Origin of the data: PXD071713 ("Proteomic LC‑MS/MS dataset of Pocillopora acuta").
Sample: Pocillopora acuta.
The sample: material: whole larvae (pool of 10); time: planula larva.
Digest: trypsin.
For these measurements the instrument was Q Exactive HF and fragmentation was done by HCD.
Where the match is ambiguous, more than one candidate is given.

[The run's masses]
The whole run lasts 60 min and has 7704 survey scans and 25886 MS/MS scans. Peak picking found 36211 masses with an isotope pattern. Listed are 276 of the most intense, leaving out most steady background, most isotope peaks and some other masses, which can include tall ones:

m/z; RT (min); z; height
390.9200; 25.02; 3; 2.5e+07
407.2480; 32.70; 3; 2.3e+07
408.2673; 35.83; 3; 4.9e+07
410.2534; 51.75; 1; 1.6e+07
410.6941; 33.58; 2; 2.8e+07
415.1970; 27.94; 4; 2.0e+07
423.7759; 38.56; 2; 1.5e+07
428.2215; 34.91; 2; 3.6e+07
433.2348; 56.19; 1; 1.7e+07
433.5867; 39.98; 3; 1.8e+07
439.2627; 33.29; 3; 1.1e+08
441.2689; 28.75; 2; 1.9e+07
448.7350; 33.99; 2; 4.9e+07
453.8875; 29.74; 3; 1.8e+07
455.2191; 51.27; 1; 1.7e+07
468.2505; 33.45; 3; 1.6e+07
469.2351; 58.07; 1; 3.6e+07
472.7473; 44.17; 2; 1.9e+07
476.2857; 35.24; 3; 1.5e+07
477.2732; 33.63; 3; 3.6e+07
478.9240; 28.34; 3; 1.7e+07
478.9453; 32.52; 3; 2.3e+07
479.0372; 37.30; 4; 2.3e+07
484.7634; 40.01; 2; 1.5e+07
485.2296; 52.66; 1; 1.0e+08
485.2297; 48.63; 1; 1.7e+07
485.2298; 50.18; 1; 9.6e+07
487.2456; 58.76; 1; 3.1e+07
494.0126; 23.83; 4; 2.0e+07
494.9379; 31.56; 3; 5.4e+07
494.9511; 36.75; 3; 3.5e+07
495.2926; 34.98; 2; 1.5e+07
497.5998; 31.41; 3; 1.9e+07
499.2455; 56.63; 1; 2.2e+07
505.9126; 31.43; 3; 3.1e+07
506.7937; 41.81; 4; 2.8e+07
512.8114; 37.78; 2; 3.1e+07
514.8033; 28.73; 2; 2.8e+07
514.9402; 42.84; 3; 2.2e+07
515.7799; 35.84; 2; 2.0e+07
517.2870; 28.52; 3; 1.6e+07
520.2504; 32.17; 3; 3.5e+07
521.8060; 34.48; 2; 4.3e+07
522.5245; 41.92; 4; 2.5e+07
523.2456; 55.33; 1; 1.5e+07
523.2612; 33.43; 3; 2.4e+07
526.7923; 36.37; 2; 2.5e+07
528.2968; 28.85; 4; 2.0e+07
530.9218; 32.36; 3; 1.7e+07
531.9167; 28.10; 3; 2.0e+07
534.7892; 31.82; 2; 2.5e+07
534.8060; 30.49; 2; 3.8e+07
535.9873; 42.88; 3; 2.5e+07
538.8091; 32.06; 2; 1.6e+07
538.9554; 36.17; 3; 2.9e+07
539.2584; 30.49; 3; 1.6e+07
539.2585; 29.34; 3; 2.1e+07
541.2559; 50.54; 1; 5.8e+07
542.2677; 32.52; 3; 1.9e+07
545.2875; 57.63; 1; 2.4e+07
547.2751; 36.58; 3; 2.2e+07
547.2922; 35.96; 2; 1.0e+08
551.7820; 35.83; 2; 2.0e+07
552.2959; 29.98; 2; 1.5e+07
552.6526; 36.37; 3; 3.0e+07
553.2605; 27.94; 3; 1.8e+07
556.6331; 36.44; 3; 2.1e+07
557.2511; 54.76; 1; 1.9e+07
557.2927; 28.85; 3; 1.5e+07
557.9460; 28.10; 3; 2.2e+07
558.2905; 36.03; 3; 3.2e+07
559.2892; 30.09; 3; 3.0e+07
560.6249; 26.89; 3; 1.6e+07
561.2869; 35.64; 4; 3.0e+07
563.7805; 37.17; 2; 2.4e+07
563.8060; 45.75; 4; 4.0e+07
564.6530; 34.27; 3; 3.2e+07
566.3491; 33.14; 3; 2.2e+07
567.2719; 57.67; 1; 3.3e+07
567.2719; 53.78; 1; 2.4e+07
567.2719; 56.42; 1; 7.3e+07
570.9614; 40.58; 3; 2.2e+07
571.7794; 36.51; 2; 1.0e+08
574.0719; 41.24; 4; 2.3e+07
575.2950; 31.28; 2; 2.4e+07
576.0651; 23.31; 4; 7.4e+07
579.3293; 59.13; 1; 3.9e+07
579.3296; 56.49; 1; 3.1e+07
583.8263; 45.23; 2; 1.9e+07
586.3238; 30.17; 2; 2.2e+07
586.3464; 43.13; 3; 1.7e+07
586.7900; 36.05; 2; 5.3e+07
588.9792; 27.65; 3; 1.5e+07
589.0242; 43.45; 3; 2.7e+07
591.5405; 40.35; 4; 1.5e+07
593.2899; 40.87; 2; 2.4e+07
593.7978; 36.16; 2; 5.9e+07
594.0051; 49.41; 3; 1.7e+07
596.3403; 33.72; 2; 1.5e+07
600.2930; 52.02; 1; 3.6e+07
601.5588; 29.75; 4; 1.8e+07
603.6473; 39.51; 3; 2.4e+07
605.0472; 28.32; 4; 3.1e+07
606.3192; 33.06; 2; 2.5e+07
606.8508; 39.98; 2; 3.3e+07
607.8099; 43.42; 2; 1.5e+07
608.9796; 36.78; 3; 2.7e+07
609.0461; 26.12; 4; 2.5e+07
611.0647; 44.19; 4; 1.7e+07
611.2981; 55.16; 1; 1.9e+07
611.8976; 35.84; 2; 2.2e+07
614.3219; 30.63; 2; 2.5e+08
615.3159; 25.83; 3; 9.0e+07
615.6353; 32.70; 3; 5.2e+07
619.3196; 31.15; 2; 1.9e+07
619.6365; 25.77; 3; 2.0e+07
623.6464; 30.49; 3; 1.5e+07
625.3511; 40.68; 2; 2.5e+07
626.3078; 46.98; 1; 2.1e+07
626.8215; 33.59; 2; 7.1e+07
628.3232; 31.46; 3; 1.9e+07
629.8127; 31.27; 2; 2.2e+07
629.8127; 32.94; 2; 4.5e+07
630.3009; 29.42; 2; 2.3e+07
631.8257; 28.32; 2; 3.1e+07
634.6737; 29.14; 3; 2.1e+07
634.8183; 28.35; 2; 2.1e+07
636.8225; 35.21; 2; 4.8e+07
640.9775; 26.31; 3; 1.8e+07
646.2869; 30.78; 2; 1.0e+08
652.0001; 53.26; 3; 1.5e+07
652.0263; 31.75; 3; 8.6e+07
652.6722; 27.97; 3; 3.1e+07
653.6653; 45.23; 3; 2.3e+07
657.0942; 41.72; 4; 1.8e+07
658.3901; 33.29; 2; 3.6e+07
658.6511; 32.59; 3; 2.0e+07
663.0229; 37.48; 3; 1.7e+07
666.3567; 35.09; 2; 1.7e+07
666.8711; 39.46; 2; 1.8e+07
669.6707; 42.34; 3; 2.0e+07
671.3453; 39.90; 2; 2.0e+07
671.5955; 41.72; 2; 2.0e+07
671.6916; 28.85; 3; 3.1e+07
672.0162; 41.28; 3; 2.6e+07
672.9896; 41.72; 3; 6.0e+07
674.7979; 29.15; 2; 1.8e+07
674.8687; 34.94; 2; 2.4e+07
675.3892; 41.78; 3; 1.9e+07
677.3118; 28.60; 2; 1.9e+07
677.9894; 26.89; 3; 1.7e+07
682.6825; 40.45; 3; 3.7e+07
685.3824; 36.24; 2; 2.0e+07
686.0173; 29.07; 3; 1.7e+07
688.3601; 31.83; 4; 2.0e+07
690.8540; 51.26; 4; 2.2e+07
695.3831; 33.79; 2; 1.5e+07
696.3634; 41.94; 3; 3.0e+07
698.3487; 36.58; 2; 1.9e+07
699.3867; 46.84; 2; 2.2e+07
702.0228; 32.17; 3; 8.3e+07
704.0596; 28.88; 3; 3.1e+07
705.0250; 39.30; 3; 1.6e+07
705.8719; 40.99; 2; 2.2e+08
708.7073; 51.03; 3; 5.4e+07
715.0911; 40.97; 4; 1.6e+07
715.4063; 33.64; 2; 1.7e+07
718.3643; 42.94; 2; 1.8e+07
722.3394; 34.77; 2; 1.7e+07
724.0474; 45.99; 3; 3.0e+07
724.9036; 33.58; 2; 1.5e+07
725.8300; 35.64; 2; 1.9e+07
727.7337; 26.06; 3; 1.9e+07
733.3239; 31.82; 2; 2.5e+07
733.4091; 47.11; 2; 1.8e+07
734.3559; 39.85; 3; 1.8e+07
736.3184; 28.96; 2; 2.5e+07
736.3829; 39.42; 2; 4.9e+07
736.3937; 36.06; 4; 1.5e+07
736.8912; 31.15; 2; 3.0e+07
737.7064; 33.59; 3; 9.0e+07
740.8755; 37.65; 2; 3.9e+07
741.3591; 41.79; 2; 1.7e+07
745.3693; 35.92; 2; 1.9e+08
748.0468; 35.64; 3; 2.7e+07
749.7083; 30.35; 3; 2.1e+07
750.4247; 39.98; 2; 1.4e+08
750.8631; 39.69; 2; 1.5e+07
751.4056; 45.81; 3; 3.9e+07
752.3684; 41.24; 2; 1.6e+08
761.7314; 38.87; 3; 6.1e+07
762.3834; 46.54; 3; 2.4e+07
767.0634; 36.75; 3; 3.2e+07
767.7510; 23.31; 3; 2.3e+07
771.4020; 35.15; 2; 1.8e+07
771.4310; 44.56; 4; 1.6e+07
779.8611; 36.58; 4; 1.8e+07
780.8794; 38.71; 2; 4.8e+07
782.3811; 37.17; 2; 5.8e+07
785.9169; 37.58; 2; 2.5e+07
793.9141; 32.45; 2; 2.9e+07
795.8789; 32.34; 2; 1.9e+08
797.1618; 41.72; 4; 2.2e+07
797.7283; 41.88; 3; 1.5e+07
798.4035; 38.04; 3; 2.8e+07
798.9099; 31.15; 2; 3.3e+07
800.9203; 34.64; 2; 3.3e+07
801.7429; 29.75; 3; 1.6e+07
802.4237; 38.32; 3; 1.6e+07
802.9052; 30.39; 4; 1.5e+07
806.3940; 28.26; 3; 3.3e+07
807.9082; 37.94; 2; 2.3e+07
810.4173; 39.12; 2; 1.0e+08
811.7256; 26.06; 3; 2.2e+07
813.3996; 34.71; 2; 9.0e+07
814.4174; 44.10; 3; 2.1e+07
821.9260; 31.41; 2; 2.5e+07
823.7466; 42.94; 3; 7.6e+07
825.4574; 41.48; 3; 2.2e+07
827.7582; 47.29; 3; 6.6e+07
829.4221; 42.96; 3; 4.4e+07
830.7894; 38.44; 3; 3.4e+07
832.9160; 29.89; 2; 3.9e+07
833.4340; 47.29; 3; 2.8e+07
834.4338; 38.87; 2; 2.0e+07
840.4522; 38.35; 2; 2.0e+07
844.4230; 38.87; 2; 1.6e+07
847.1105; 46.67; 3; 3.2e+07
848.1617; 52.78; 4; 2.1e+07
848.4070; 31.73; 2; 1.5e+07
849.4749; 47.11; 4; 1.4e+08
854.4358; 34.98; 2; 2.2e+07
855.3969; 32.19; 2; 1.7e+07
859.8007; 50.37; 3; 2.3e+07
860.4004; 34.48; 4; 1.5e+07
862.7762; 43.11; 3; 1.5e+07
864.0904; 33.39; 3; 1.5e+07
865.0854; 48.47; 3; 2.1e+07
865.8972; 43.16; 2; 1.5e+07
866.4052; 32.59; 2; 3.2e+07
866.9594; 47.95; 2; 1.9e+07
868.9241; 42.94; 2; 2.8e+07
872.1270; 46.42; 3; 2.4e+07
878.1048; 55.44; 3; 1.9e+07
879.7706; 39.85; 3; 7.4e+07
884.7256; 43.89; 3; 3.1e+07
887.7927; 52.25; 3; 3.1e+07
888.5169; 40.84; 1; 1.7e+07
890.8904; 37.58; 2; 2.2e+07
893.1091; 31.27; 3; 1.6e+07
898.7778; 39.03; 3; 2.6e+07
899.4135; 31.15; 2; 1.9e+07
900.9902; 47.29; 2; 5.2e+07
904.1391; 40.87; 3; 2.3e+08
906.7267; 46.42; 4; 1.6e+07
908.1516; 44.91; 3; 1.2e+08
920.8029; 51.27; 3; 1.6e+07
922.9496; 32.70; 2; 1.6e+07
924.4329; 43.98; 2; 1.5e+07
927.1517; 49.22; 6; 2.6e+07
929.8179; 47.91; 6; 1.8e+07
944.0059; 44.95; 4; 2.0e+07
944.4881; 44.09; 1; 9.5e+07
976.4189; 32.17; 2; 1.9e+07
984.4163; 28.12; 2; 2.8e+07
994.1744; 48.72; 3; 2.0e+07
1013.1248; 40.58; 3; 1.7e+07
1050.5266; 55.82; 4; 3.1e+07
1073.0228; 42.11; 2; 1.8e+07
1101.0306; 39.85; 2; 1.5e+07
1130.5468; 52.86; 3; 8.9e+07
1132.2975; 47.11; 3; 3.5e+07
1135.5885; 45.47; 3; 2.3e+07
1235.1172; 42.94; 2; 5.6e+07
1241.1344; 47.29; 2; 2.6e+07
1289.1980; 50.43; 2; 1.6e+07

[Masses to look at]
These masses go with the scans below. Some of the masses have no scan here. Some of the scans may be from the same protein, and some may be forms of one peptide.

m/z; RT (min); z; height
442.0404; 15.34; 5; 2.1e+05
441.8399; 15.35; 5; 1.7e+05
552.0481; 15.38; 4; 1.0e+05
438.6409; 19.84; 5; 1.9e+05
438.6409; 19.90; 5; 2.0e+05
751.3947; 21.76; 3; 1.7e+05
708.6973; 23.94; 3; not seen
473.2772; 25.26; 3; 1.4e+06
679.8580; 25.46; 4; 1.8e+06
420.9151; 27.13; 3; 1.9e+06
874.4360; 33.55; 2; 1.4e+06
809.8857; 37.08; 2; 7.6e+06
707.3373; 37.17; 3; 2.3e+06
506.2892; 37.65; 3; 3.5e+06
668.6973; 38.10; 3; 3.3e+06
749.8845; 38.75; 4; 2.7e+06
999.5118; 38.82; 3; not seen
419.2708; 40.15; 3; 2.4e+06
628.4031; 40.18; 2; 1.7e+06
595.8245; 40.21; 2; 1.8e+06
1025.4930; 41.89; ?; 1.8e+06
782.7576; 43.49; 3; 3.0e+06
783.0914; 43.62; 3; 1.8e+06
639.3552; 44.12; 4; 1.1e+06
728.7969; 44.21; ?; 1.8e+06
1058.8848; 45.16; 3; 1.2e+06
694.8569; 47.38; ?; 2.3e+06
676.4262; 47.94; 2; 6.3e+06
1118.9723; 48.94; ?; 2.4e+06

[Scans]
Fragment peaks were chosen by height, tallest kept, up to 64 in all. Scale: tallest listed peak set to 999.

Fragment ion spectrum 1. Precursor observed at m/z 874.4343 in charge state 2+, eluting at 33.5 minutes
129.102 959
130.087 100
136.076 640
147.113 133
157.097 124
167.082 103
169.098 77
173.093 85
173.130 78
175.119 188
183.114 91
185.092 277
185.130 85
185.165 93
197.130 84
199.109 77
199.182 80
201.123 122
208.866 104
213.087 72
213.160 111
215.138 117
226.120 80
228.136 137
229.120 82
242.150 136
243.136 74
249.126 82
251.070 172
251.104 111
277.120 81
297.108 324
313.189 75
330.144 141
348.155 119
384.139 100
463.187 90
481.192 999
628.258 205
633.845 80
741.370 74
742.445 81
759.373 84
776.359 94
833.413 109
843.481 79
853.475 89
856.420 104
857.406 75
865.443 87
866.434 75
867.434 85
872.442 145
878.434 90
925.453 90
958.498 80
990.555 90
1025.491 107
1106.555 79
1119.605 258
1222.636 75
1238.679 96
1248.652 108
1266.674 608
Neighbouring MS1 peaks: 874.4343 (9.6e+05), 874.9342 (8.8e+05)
Candidate: KLTGKDVTFEFPSYD selected as M+1 (confidence 0.99)
Source protein: Ras-related protein Rab-23 (PMEA_00003617, A0AAU9WCV8, Pocillopora meandrina)
Annotation:
136.076	Imm-Y
297.108	y2+
330.144	int. PSY-H2O
348.155	int. PSY
384.139	y3+
463.187	y4-H2O+
481.192	y4+
628.258	y5+
633.845	b11++
742.445	b7+
843.481	b8+
990.555	b9+
1119.605	b10+
1238.679	a11+
1248.652	b11-H2O+
1266.674	b11+

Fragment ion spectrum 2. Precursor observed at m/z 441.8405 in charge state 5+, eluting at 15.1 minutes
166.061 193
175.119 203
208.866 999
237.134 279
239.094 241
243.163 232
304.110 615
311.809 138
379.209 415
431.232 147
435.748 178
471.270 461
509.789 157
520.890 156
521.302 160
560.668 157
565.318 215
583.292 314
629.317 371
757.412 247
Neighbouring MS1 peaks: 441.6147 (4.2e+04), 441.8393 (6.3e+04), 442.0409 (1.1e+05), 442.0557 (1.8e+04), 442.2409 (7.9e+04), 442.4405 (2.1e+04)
Candidate: VHFKNTHETAVAIKGM[+15.9949]HIR (confidence 0.90)
Source protein: Large ribosomal subunit protein uL22 (pdam_00000771, A0A3M6TVF2, Pocillopora damicornis)
Annotation:
175.119	y1+
237.134	b2+
379.209	y6++
435.748	y7++
471.270	y8++
565.318	y5-CH4SO+
583.292	b10++
629.317	y5+
757.412	y6+

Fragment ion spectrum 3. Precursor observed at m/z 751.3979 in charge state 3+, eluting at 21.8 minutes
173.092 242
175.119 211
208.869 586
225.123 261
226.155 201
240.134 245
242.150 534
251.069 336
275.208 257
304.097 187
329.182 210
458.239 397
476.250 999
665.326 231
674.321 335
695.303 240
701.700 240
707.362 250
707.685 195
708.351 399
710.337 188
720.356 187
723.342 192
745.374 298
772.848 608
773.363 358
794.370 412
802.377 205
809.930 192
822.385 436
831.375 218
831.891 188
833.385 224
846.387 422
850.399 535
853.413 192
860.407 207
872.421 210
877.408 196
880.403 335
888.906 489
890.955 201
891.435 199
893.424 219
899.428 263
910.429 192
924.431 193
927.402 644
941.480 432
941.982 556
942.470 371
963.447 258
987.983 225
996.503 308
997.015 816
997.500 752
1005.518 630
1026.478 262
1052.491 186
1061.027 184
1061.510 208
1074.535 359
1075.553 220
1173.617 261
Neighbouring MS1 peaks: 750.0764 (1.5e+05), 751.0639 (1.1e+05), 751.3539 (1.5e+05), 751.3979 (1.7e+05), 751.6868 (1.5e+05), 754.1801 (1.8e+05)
Candidate: LQQTNVEHKVDTFSSVYKK selected as M+1 (confidence 0.90)
Source protein: Ras-related protein Rab-23 (PMEA_00003617, A0AAU9WCV8, Pocillopora meandrina)
Annotation:
225.123	b2-NH3+
242.150	b2+
275.208	y2+
745.374	parent-NH3+++
890.955	y15++
941.480	y16++
941.982	y16++ iso1
996.503	y17-H2O++
997.015	y17-NH3++
1005.518	y17++
1061.027	y18-NH3++
1074.535	y9+
1173.617	y10+

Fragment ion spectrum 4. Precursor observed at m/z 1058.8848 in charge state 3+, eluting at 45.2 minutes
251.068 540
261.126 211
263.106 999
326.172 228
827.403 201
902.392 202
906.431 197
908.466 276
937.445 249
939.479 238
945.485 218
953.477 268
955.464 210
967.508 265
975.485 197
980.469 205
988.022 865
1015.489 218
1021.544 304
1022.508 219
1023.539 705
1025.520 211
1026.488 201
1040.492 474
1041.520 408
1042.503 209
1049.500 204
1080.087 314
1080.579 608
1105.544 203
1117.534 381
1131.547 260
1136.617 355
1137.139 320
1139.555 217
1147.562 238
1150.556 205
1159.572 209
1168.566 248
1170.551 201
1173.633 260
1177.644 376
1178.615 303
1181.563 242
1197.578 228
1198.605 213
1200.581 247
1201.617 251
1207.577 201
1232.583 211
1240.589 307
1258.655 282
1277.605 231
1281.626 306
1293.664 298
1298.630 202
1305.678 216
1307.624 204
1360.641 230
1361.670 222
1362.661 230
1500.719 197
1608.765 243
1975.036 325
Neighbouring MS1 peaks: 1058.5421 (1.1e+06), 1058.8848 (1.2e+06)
Candidate: no reliable match

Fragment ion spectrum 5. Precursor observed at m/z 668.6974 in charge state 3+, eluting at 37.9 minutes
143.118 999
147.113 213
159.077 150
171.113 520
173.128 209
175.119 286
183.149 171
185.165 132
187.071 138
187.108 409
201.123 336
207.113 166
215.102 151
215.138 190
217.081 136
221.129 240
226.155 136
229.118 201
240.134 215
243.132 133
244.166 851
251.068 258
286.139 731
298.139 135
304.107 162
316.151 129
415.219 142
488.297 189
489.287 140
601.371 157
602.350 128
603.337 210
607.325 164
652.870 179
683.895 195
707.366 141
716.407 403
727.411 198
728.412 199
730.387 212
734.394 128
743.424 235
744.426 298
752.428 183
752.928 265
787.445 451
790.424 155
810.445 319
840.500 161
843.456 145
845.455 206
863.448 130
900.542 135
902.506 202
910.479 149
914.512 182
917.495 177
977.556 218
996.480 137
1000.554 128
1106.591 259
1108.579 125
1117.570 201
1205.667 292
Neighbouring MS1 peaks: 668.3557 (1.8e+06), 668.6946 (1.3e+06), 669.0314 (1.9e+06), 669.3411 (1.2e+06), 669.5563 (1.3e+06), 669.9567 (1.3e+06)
Candidate: GLDVDSLVVEHIQVNAAPK (confidence 0.99)
Source protein: Large ribosomal subunit protein uL22 (pdam_00000771, A0A3M6TVF2, Pocillopora damicornis)
Annotation:
143.118	a2+
147.113	y1+
171.113	b2+
173.128	int. SL-CO
187.108	int. DV-CO
201.123	int. SL
215.102	int. DV
226.155	y2-H2O+
229.118	int. LD
240.134	int. AAP
244.166	y2+
286.139	b3+
298.139	int. DSL-H2O
316.151	int. DSL
415.219	int. VDSL
489.287	y9++
603.337	y11++
652.870	y12++
727.411	y7+
744.426	y14-NH3++
752.928	y14++
810.445	y15++
840.500	y8+
845.455	b16++
917.495	y17++
977.556	y9+
1106.591	y10+
1205.667	y11+

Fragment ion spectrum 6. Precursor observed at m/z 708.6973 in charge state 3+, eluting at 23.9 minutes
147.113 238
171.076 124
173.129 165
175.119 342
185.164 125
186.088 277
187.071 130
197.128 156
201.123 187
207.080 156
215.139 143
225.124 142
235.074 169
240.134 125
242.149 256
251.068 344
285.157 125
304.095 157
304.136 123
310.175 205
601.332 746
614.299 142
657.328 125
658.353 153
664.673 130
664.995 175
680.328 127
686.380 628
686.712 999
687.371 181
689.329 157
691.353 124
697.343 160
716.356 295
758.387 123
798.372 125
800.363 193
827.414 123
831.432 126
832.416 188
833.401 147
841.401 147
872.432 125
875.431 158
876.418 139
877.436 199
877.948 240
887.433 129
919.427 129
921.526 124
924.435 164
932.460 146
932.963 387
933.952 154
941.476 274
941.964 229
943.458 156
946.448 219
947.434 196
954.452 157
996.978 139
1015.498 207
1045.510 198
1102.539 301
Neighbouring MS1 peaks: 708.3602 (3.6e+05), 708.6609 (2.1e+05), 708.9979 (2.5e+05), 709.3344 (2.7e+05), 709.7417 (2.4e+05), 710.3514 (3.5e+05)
Candidate: LQQTNVEHKVDTFSSVYK selected as M+1 (confidence 0.90)
Source protein: Ras-related protein Rab-23 (PMEA_00003617, A0AAU9WCV8, Pocillopora meandrina)
Annotation:
147.113	y1+
225.124	b2-NH3+
242.149	b2+
310.175	y2+
831.432	y7+
877.436	y15++
932.460	b8-H2O+
932.963	y16-NH3++
941.476	y16++
946.448	y8+
996.978	y17-NH3++
1045.510	y9+

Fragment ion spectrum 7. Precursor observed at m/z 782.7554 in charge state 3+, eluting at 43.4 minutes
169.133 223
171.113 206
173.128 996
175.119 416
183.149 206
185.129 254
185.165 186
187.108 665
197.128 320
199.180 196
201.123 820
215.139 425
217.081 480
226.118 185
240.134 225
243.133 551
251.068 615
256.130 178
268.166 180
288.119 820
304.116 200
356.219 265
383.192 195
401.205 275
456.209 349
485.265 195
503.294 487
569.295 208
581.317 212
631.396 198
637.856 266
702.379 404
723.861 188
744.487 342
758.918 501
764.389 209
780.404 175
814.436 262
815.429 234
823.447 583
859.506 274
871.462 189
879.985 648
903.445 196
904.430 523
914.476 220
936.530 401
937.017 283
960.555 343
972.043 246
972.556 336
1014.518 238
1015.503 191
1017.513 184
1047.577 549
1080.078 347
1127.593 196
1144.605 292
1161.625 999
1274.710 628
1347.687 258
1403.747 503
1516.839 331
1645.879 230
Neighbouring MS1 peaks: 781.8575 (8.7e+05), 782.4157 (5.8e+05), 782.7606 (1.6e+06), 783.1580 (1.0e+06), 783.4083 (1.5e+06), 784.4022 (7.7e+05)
Candidate: SVSEALLELELNSTDLKSQLR selected as M+1 (confidence 0.99)
Source protein: Ras-related protein Rab-23 (PMEA_00003617, A0AAU9WCV8, Pocillopora meandrina)
Annotation:
175.119	y1+
185.129	int. AL
187.108	b2+
215.139	int. LE-CO
217.081	int. SE
243.133	int. LE
256.130	b3-H2O+
288.119	int. SEA
304.116	int. STD
356.219	int. LLE
401.205	int. SEAL
456.209	b5-H2O+
485.265	int. LELE
503.294	y4+
569.295	b6-H2O+
581.317	y10++
631.396	y5+
637.856	y11++
702.379	y12++
744.487	y6+
758.918	y13++
814.436	y14-H2O++
823.447	y14++
859.506	y7+
871.462	y15-NH3++
879.985	y15++
936.530	y16++
960.555	y8+
972.043	y17++
1047.577	y9+
1080.078	y19++
1144.605	y10-NH3+
1161.625	y10+
1274.710	y11+
1403.747	y12+
1516.839	y13+
1645.879	y14+

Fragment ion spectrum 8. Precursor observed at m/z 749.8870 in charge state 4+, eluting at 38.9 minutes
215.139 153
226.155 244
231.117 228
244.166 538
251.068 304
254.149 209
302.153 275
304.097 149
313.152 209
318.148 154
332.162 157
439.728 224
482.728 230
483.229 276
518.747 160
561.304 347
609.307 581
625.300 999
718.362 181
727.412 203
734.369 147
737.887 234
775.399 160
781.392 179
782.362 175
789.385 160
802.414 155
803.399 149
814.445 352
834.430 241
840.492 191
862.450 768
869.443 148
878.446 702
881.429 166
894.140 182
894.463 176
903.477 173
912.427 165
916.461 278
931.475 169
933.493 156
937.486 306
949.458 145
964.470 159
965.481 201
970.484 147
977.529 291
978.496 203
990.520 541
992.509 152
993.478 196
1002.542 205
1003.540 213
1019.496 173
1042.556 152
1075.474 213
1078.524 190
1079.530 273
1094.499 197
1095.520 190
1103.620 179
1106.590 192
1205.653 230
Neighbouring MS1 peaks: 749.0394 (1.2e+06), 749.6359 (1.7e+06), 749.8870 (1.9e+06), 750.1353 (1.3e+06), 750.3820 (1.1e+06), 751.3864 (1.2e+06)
Candidate: NAESNAEFKGLDVDSLVVEHIQVNAAPK selected as M+2 (confidence 0.85)
Source protein: Large ribosomal subunit protein uL22 (pdam_00000771, A0A3M6TVF2, Pocillopora damicornis)
Annotation:
226.155	y2-H2O+
244.166	y2+
727.412	y7+
840.492	y8+
894.140	y25+++
1002.542	y19++
1106.590	y10+
1205.653	y11+

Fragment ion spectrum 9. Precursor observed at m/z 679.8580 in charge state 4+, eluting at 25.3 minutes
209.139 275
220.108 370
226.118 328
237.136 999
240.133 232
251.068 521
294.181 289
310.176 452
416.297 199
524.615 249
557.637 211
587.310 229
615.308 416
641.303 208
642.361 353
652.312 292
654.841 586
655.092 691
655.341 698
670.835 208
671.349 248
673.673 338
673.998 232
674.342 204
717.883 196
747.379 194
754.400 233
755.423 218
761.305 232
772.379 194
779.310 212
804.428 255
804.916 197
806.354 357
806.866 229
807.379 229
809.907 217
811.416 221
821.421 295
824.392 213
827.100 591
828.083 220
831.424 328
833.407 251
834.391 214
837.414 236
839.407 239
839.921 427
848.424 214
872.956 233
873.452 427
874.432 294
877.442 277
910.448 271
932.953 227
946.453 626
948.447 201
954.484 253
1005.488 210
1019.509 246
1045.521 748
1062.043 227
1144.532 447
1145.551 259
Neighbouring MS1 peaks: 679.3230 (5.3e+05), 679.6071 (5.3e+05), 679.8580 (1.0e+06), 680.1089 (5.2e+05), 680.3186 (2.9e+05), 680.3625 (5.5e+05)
Candidate: VHLDKLQQTNVEHKVDTFSSVYK selected as M+1 (confidence 0.90)
Source protein: Ras-related protein Rab-23 (PMEA_00003617, A0AAU9WCV8, Pocillopora meandrina)
Annotation:
209.139	a2+
237.136	b2+
310.176	y2+
557.637	b14+++
587.310	y10++
654.841	y22++++
655.092	y22++++ iso1
655.341	y22++++ iso2
827.100	y21+++
831.424	y7+
877.442	y15++
932.953	y16-NH3++
946.453	y8+
1045.521	y9+
1062.043	y18++

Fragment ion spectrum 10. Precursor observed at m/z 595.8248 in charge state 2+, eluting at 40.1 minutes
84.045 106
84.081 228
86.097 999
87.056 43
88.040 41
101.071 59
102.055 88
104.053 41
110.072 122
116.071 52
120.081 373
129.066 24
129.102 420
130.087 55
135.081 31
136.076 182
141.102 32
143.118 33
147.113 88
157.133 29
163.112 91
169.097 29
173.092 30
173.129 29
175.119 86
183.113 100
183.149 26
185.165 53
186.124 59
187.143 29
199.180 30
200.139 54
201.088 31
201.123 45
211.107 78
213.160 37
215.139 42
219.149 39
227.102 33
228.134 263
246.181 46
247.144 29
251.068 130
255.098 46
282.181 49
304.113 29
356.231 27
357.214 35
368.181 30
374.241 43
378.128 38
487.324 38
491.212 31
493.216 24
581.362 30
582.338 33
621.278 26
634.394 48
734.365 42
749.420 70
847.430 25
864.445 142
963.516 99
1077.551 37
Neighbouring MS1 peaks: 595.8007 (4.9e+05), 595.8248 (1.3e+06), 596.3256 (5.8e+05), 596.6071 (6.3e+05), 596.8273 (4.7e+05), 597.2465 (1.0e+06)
Candidate: LNVDDFLQVK (confidence 0.99)
Source protein: Ferroptosis suppressor protein 1 (pdam_00022641, A0A3M6URE1, Pocillopora damicornis)
Annotation:
84.045	Imm-Q-NH3
84.081	Imm-K-NH3
86.097	Imm-L/I
87.056	Imm-N
88.040	Imm-D
101.071	Imm-Q
120.081	Imm-F
129.102	y1-H2O+
130.087	y1-NH3+
147.113	y1+
200.139	a2+
211.107	b2-NH3+
228.134	b2+
246.181	y2+
356.231	y3-H2O+
357.214	y3-NH3+
374.241	y3+
378.128	int. DDF
487.324	y4+
491.212	int. DDFL
634.394	y5+
749.420	y6+
864.445	y7+
963.516	y8+
1077.551	y9+

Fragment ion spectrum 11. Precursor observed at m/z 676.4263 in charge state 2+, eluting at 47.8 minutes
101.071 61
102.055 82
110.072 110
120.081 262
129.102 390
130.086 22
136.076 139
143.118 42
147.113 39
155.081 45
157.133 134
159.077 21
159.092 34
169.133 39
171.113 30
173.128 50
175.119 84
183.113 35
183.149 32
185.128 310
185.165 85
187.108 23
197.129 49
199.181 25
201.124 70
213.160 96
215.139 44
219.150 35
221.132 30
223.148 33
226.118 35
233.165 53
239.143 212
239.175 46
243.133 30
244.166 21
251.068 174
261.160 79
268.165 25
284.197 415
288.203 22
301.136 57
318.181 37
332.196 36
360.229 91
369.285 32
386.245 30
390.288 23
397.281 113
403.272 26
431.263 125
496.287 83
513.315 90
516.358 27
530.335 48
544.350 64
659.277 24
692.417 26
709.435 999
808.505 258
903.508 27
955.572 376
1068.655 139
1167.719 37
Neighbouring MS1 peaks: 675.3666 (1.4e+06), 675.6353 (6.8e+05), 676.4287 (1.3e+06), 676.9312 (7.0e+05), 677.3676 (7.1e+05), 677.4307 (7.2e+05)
Candidate: AIVIFVPVPQIR (confidence 0.99)
Source protein: Ras-related protein Rab-23 (PMEA_00003617, A0AAU9WCV8, Pocillopora meandrina)
Annotation:
101.071	Imm-Q
120.081	Imm-F
157.133	a2+
169.133	int. VP-CO
175.119	y1+
185.128	b2+
185.165	int. IV-CO
197.129	int. VP
213.160	int. IV
226.118	int. PQ
233.165	int. IF-CO
261.160	int. IF
284.197	b3+
288.203	y2+
360.229	int. VIF
369.285	a4+
397.281	b4+
496.287	y4-NH3+
513.315	y4+
516.358	a5+
544.350	b5+
709.435	y6+
808.505	y7+
955.572	y8+
1068.655	y9+
1167.719	y10+

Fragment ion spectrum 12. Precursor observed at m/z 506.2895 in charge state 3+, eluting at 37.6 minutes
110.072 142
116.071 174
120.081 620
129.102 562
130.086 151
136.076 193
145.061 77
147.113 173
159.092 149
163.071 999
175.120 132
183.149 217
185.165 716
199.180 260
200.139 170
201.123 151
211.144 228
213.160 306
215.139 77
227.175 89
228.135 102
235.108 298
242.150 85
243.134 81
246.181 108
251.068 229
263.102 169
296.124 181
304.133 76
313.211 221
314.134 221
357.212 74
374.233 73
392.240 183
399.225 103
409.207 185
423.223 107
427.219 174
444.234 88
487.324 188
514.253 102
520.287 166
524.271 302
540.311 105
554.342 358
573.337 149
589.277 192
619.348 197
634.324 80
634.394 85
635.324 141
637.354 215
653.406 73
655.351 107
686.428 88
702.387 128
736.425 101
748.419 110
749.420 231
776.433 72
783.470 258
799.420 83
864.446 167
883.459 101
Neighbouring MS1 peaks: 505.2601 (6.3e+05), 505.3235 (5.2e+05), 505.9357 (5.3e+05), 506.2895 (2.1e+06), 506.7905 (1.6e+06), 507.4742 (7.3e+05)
Against scan 10, the neutral mass is about 326.21 Da heavier. Recurring here: scan 10's y1+, y2+, y4+, y5+, y6+ and y7+. Shifted by that mass: scan 10's b2+ to 554.342 (b5+ here).
Candidate: LGRLNVDDFLQVK (confidence 0.99)
Source protein: Ferroptosis suppressor protein 1 (pdam_00022641, A0A3M6URE1, Pocillopora damicornis)
Annotation:
120.081	Imm-F
129.102	y1-H2O+
130.086	y1-NH3+
147.113	y1+
246.181	y2+
357.212	y3-NH3+
487.324	y4+
554.342	b5+
634.394	y5+
653.406	b6+
702.387	y12++
749.420	y6+
864.446	y7+
883.459	b8+

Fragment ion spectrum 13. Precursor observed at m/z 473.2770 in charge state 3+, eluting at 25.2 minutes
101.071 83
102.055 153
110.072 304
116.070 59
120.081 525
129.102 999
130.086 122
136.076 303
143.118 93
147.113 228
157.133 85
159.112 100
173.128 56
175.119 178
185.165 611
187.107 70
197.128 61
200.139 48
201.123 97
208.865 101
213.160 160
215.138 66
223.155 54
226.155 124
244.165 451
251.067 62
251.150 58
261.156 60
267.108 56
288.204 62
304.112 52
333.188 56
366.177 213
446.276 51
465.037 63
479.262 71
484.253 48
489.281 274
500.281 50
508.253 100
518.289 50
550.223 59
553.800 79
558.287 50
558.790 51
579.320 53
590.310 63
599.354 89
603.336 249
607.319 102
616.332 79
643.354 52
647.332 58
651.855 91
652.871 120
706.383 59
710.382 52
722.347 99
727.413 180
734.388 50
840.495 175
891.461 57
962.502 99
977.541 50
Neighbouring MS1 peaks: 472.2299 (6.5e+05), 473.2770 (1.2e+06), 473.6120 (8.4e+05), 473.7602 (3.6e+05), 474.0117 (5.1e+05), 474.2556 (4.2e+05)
Against scan 5, this peptide measures about 586.26 Da lighter. Recurring here: that scan's y1+, y2+, y7+, y8+, y9+, y9++, y11++ and y12++.
Candidate: LVVEHIQVNAAPK (confidence 0.99)
Source protein: Large ribosomal subunit protein uL22 (pdam_00000771, A0A3M6TVF2, Pocillopora damicornis)
Annotation:
101.071	Imm-Q
102.055	Imm-E
110.072	Imm-H
129.102	y1-H2O+
130.086	y1-NH3+
147.113	y1+
185.165	a2+
213.160	b2+
226.155	y2-H2O+
244.165	y2+
366.177	int. VEH
479.262	int. VEHI
489.281	y9++
500.281	y5+
508.253	int. EHIQ
553.800	y10++
579.320	b11-NH3++
599.354	y6+
603.336	y11++
652.871	y12++
710.382	y7-NH3+
727.413	y7+
840.495	y8+
977.541	y9+

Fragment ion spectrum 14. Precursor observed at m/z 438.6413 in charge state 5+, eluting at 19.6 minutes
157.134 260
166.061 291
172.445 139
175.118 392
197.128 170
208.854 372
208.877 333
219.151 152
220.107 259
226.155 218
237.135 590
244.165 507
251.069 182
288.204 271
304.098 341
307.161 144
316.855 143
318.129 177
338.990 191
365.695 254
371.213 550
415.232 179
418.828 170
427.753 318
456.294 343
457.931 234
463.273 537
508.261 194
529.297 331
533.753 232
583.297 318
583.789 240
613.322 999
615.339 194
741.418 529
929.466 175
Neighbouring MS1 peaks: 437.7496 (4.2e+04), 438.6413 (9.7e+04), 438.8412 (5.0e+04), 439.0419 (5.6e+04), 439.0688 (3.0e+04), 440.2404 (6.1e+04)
Compared with scan 2, this peptide measures about 16.00 Da lighter. Shared peaks include that scan's b2+, b10++ and y1+. Moved by the same mass, divided by the ion's charge: that scan's y5+ to 613.322, y6+ to 741.418, y6++ to 371.213, y7++ to 427.753, y8++ to 463.273.
Candidate: VHFKNTHETAVAIKGMHIR (confidence 0.90)
Source protein: Large ribosomal subunit protein uL22 (pdam_00000771, A0A3M6TVF2, Pocillopora damicornis)
Annotation:
175.118	y1+
237.135	b2+
288.204	y2+
307.161	y5++
371.213	y6++
418.828	y18^5
427.753	y7++
463.273	y8++
583.297	b10++
613.322	y5+
741.418	y6+

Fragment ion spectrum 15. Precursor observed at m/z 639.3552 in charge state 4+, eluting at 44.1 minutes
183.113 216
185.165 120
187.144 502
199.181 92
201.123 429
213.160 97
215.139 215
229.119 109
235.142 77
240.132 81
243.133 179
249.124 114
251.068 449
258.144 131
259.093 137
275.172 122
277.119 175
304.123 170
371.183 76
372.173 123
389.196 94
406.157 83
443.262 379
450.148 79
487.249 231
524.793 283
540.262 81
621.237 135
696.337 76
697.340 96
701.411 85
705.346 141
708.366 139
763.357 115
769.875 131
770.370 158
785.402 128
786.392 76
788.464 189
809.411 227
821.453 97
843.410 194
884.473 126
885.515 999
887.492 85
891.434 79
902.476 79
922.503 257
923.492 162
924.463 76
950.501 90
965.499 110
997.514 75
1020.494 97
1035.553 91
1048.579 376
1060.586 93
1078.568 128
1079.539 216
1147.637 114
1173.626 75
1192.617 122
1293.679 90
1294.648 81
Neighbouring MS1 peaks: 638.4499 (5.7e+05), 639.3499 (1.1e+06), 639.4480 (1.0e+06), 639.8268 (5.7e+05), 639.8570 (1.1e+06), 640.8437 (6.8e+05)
Candidate: TLTAVHDAILEELVYPSEIVGKR selected as M+1 (confidence 0.90)
Source protein: Ras-related protein Rab-23 (PMEA_00003617, A0AAU9WCV8, Pocillopora meandrina)
Annotation:
187.144	a2+
215.139	b2+
443.262	y8++
524.793	y9++
788.464	y7+
809.411	b8+
885.515	y8+
922.503	b9+
1048.579	y9+
1147.637	y10+
1293.679	b12+

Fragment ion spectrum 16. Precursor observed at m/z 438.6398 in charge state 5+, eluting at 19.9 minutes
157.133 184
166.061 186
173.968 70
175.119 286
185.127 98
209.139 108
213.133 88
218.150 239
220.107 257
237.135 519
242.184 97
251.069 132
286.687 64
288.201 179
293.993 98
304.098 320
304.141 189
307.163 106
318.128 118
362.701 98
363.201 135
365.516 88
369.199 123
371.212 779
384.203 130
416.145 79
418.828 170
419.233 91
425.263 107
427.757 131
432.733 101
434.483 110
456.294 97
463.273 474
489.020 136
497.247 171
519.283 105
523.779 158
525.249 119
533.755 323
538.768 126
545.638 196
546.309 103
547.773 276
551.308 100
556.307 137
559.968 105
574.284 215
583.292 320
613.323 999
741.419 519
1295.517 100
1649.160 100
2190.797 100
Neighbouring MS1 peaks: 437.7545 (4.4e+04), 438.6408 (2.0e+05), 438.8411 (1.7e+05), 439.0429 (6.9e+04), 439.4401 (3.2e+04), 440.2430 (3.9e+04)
The same precursor as scan 14 and at about the same time. Recurring here: that scan's y2+, y5+, y5++, y6+, y6++, y7++, y8++ and y18^5.
Candidate: VHFKNTHETAVAIKGMHIR (confidence 0.99)
Source protein: Large ribosomal subunit protein uL22 (pdam_00000771, A0A3M6TVF2, Pocillopora damicornis)
Annotation:
157.133	int. AI-CO
175.119	y1+
185.127	int. AI
209.139	a2+
213.133	y3++
237.135	b2+
242.184	int. IK
288.201	y2+
307.163	y5++
362.701	y6-NH3++
365.516	b9+++
371.212	y6++
384.203	b3+
418.828	y18^5
425.263	y3+
427.757	y7++
432.733	b7++
463.273	y8++
497.247	b8++
538.768	b9-H2O++
547.773	b9++
556.307	y4+
559.968	y15+++
574.284	b10-H2O++
583.292	b10++
613.323	y5+
741.419	y6+

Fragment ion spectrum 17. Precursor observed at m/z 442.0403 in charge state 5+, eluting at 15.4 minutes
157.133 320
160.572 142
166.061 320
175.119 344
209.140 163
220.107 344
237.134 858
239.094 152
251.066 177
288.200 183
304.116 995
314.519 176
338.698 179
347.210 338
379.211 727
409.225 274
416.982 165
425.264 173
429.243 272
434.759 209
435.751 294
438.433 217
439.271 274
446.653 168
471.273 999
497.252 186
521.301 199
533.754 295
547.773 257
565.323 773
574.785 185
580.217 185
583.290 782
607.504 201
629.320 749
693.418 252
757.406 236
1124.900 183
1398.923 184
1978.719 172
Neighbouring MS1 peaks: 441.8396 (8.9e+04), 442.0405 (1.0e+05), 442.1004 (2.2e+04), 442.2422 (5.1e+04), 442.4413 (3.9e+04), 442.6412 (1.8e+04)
Candidate: VHFKNTHETAVAIKGM[+15.9949]HIR selected as M+1 (confidence 0.99)
Source protein: Large ribosomal subunit protein uL22 (pdam_00000771, A0A3M6TVF2, Pocillopora damicornis)
Annotation:
175.119	y1+
209.140	a2+
237.134	b2+
288.200	y2+
314.519	y8+++
347.210	y6-CH4SO++
379.211	y6++
425.264	y3+
435.751	y7++
438.433	parent-NH3^5
439.271	y8-CH4SO++
471.273	y8++
497.252	b8++
547.773	b9++
565.323	y5-CH4SO+
574.785	b10-NH3++
583.290	b10++
629.320	y5+
693.418	y6-CH4SO+
757.406	y6+

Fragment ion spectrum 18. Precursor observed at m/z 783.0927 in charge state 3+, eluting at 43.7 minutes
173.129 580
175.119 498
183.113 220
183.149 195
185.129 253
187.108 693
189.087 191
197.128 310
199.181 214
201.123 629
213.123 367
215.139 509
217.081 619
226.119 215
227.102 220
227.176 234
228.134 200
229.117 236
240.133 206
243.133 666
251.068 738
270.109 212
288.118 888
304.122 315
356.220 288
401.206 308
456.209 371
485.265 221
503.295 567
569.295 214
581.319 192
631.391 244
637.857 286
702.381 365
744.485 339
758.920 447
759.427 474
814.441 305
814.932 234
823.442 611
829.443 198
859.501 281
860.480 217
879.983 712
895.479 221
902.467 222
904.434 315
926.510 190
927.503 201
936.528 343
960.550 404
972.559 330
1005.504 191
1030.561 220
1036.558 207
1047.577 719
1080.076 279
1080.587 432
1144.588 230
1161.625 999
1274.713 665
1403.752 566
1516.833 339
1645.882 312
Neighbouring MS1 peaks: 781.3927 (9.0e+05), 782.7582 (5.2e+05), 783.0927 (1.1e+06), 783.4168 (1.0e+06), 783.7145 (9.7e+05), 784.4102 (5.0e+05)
Candidate: SVSEALLELELNSTDLKSQLR selected as M+2 (confidence 0.99)
Source protein: Ras-related protein Rab-23 (PMEA_00003617, A0AAU9WCV8, Pocillopora meandrina)
Annotation:
175.119	y1+
185.129	int. AL
187.108	b2+
189.087	int. ST
199.181	int. LL-CO
201.123	int. DL-CO
215.139	int. LE-CO
217.081	int. SE
227.176	int. LL
228.134	int. LN
229.117	int. DL
243.133	int. LE
270.109	int. SEA-H2O
288.118	int. SEA
356.220	int. LLE
401.206	int. SEAL
456.209	b5-H2O+
485.265	int. LELE
503.295	y4+
569.295	b6-H2O+
581.319	y10++
631.391	y5+
637.857	y11++
702.381	y12++
758.920	y13++
759.427	y13++ iso1
814.441	y14-H2O++
814.932	y14-NH3++
823.442	y14++
859.501	y7+
879.983	y15++
936.528	y16++
960.550	y8+
1030.561	y9-NH3+
1036.558	y18++
1047.577	y9+
1080.076	y19++
1080.587	y19++ iso1
1144.588	y10-NH3+
1161.625	y10+
1274.713	y11+
1403.752	y12+
1516.833	y13+
1645.882	y14+

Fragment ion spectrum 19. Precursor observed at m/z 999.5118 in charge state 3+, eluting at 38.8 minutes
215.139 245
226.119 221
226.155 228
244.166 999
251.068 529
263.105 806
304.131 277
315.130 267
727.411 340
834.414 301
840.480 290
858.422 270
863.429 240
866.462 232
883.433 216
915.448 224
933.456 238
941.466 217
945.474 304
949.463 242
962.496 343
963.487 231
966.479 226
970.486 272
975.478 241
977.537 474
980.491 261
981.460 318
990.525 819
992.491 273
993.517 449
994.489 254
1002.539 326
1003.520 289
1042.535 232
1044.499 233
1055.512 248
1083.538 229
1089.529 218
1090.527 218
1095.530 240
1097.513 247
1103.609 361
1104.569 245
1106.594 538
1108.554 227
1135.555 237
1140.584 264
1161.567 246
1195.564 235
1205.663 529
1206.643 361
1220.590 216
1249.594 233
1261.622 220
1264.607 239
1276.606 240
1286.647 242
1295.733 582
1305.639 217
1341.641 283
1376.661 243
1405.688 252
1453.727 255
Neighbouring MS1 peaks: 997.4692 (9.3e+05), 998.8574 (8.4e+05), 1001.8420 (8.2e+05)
Candidate: NAESNAEFKGLDVDSLVVEHIQVNAAPK selected as M+2 (confidence 0.85); else NAESN[+0.9840]AEFKGLDVDSLVVEHIQVNAAPK selected as M+1 (confidence 0.05)
Source protein: Large ribosomal subunit protein uL22 (pdam_00000771, A0A3M6TVF2, Pocillopora damicornis)
Annotation, taking the likeliest candidate:
226.155	y2-H2O+
244.166	y2+
315.130	b3+
727.411	y7+
1002.539	y19++
1106.594	y10+
1161.567	b11+
1205.663	y11+

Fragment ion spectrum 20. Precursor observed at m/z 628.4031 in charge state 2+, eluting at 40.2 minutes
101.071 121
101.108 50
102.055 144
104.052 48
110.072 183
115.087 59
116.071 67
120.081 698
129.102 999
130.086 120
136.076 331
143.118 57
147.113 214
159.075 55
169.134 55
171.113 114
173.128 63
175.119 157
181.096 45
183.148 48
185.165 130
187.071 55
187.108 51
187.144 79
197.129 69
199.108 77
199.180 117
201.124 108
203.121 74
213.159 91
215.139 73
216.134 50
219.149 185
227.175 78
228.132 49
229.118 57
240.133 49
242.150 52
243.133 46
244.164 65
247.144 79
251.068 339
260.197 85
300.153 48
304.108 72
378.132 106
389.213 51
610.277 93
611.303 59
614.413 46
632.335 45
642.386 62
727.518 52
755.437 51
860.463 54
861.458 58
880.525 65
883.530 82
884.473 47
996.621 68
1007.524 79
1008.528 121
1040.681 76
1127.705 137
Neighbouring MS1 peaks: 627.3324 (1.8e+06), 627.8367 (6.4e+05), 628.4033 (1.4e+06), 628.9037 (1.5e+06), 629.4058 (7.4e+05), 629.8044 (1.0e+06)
Candidate: KSAEILLQLLK (confidence 0.99)
Source protein: Large ribosomal subunit protein uL22 (pdam_00000771, A0A3M6TVF2, Pocillopora damicornis)
Annotation:
101.071	Imm-Q
101.108	a1+
102.055	Imm-E
129.102	y1-H2O+
130.086	y1-NH3+
147.113	y1+
199.108	b2-NH3+
216.134	b2+
260.197	y2+
614.413	y5+
642.386	b6+
727.518	y6+
883.530	b8+
996.621	b9+
1040.681	y9+
1127.705	y10+

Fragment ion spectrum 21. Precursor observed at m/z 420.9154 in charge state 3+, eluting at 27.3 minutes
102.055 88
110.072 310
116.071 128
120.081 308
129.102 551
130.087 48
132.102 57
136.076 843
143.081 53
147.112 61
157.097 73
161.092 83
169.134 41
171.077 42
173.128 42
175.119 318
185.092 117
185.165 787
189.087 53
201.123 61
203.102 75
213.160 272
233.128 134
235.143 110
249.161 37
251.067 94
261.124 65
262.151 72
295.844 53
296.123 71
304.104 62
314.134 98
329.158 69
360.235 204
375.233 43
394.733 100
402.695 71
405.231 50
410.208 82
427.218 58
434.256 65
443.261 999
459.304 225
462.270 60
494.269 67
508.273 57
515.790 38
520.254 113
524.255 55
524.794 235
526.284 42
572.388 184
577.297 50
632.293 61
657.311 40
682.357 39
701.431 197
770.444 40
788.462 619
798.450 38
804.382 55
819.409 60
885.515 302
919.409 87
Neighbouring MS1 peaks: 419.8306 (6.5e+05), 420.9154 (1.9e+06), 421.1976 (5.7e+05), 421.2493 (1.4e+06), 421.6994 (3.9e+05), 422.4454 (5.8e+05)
Candidate: LVYPSEIVGKR (confidence 0.99)
Source protein: Ras-related protein Rab-23 (PMEA_00003617, A0AAU9WCV8, Pocillopora meandrina)
Annotation:
102.055	Imm-E
129.102	int. VG-CO
136.076	Imm-Y
157.097	int. VG
175.119	y1+
185.092	int. PS
185.165	a2+
213.160	b2+
233.128	int. YP-CO
261.124	int. YP
295.844	y8+++
296.123	int. PSE-H2O
314.134	int. PSE
360.235	y3+
394.733	y7++
427.218	int. PSEI
434.256	y8-H2O++
443.261	y8++
459.304	y4+
515.790	y9-H2O++
524.794	y9++
526.284	int. PSEIV
572.388	y5+
701.431	y6+
770.444	y7-H2O+
788.462	y7+
885.515	y8+

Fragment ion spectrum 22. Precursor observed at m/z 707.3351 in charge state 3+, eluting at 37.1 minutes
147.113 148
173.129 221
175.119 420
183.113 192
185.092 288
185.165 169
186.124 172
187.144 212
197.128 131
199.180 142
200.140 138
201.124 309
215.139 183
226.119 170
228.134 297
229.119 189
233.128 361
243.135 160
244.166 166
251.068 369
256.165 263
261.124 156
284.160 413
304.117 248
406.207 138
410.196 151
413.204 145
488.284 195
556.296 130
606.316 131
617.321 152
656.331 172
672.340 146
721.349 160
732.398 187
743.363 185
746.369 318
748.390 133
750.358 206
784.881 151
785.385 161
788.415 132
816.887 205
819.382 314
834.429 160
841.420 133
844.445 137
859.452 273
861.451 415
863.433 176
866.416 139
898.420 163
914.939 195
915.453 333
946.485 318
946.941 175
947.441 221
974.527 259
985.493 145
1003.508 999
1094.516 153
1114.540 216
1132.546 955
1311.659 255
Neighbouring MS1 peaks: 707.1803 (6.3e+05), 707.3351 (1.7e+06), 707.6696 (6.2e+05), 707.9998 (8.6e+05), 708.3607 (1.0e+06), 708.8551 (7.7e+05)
Candidate: INPYM[+15.9949]SSPCHIEMILAER (confidence 0.90)
Source protein: Large ribosomal subunit protein uL22 (pdam_00000771, A0A3M6TVF2, Pocillopora damicornis)
Annotation:
175.119	y1+
200.140	a2+
228.134	b2+
488.284	y4+
556.296	y9++
656.331	y11++
732.398	y6+
743.363	y13++
784.881	y14-CH4SO++
785.385	y14-CH4SO++ iso1
816.887	y14++
861.451	y7+
866.416	y15-CH4SO++
898.420	y15++
914.939	y16-CH4SO++
946.941	y16++
947.441	y16++ iso1
974.527	y8+
1311.659	y11+

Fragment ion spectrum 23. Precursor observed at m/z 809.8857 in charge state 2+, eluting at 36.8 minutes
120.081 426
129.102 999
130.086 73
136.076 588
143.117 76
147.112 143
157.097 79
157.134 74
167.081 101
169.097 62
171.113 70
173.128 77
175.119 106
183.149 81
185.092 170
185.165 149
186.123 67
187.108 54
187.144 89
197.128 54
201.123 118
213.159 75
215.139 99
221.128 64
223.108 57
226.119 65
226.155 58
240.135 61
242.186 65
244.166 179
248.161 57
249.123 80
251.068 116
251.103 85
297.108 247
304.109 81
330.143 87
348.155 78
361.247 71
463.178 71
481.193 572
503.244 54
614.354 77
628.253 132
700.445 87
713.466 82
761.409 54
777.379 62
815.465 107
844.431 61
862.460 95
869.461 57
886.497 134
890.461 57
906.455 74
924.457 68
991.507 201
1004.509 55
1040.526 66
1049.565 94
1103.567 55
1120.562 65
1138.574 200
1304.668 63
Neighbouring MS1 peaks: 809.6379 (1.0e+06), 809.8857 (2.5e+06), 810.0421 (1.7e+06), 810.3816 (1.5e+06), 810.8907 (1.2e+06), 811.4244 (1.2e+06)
Candidate: LTGKDVTFEFPSYD (confidence 0.90)
Source protein: Ras-related protein Rab-23 (PMEA_00003617, A0AAU9WCV8, Pocillopora meandrina)
Annotation:
120.081	Imm-F
136.076	Imm-Y
187.144	a2+
197.128	b2-H2O+
215.139	b2+
244.166	a3+
297.108	y2+
330.143	int. PSY-H2O
348.155	int. PSY
463.178	y4-H2O+
481.193	y4+
614.354	b6+
862.460	b8+
991.507	b9+
1120.562	b10-H2O+
1138.574	b10+

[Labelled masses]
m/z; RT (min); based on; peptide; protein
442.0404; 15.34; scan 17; VHFKNTHETAVAIKGM[+15.9949]HIR selected as M+1; Large ribosomal subunit protein uL22 (A0A3M6TVF2)
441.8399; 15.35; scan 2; VHFKNTHETAVAIKGM[+15.9949]HIR; Large ribosomal subunit protein uL22 (A0A3M6TVF2)
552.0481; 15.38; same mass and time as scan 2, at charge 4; VHFKNTHETAVAIKGM[+15.9949]HIR; Large ribosomal subunit protein uL22 (A0A3M6TVF2)
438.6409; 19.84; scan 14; VHFKNTHETAVAIKGMHIR; Large ribosomal subunit protein uL22 (A0A3M6TVF2)
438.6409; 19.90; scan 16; VHFKNTHETAVAIKGMHIR; Large ribosomal subunit protein uL22 (A0A3M6TVF2)
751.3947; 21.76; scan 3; LQQTNVEHKVDTFSSVYKK selected as M+1; Ras-related protein Rab-23 (A0AAU9WCV8)
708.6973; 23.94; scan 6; LQQTNVEHKVDTFSSVYK selected as M+1; Ras-related protein Rab-23 (A0AAU9WCV8)
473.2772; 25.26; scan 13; LVVEHIQVNAAPK; Large ribosomal subunit protein uL22 (A0A3M6TVF2)
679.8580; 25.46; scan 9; VHLDKLQQTNVEHKVDTFSSVYK selected as M+1; Ras-related protein Rab-23 (A0AAU9WCV8)
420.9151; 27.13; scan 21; LVYPSEIVGKR; Ras-related protein Rab-23 (A0AAU9WCV8)
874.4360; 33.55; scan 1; KLTGKDVTFEFPSYD selected as M+1; Ras-related protein Rab-23 (A0AAU9WCV8)
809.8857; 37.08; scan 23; LTGKDVTFEFPSYD; Ras-related protein Rab-23 (A0AAU9WCV8)
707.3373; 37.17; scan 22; INPYM[+15.9949]SSPCHIEMILAER; Large ribosomal subunit protein uL22 (A0A3M6TVF2)
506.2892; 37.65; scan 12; LGRLNVDDFLQVK; Ferroptosis suppressor protein 1 (A0A3M6URE1)
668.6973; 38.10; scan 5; GLDVDSLVVEHIQVNAAPK; Large ribosomal subunit protein uL22 (A0A3M6TVF2)
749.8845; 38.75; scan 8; NAESNAEFKGLDVDSLVVEHIQVNAAPK selected as M+2; Large ribosomal subunit protein uL22 (A0A3M6TVF2)
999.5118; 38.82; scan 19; NAESNAEFKGLDVDSLVVEHIQVNAAPK selected as M+2; Large ribosomal subunit protein uL22 (A0A3M6TVF2)
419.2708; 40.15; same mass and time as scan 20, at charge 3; KSAEILLQLLK; Large ribosomal subunit protein uL22 (A0A3M6TVF2)
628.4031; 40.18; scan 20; KSAEILLQLLK; Large ribosomal subunit protein uL22 (A0A3M6TVF2)
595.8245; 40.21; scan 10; LNVDDFLQVK; Ferroptosis suppressor protein 1 (A0A3M6URE1)
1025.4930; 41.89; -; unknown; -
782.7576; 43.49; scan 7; SVSEALLELELNSTDLKSQLR selected as M+1; Ras-related protein Rab-23 (A0AAU9WCV8)
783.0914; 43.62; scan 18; SVSEALLELELNSTDLKSQLR selected as M+2; Ras-related protein Rab-23 (A0AAU9WCV8)
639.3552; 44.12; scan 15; TLTAVHDAILEELVYPSEIVGKR selected as M+1; Ras-related protein Rab-23 (A0AAU9WCV8)
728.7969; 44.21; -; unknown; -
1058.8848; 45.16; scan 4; unknown; -
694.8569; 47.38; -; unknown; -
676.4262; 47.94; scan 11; AIVIFVPVPQIR; Ras-related protein Rab-23 (A0AAU9WCV8)
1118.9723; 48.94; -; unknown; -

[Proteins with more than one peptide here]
- Scans 1, 3, 6, 7, 9, 11, 15, 18, 21 and 23: 9 peptides of Ras-related protein Rab-23 (PMEA_00003617, A0AAU9WCV8, Pocillopora meandrina). These scans cover residues 320-340, 357-368, 418-440 and 453-490 of its 490 residues.
- Scans 2, 5, 8, 13, 14, 16, 17, 19, 20 and 22: 6 peptides of Large ribosomal subunit protein uL22 (pdam_00000771, A0A3M6TVF2, Pocillopora damicornis). These scans cover residues 24-42, 88-126 and 138-155 of its 185 residues.
- Scans 10 and 12: 2 peptides of Ferroptosis suppressor protein 1 (pdam_00022641, A0A3M6URE1, Pocillopora damicornis). These scans cover residues 175-187 of its 310 residues.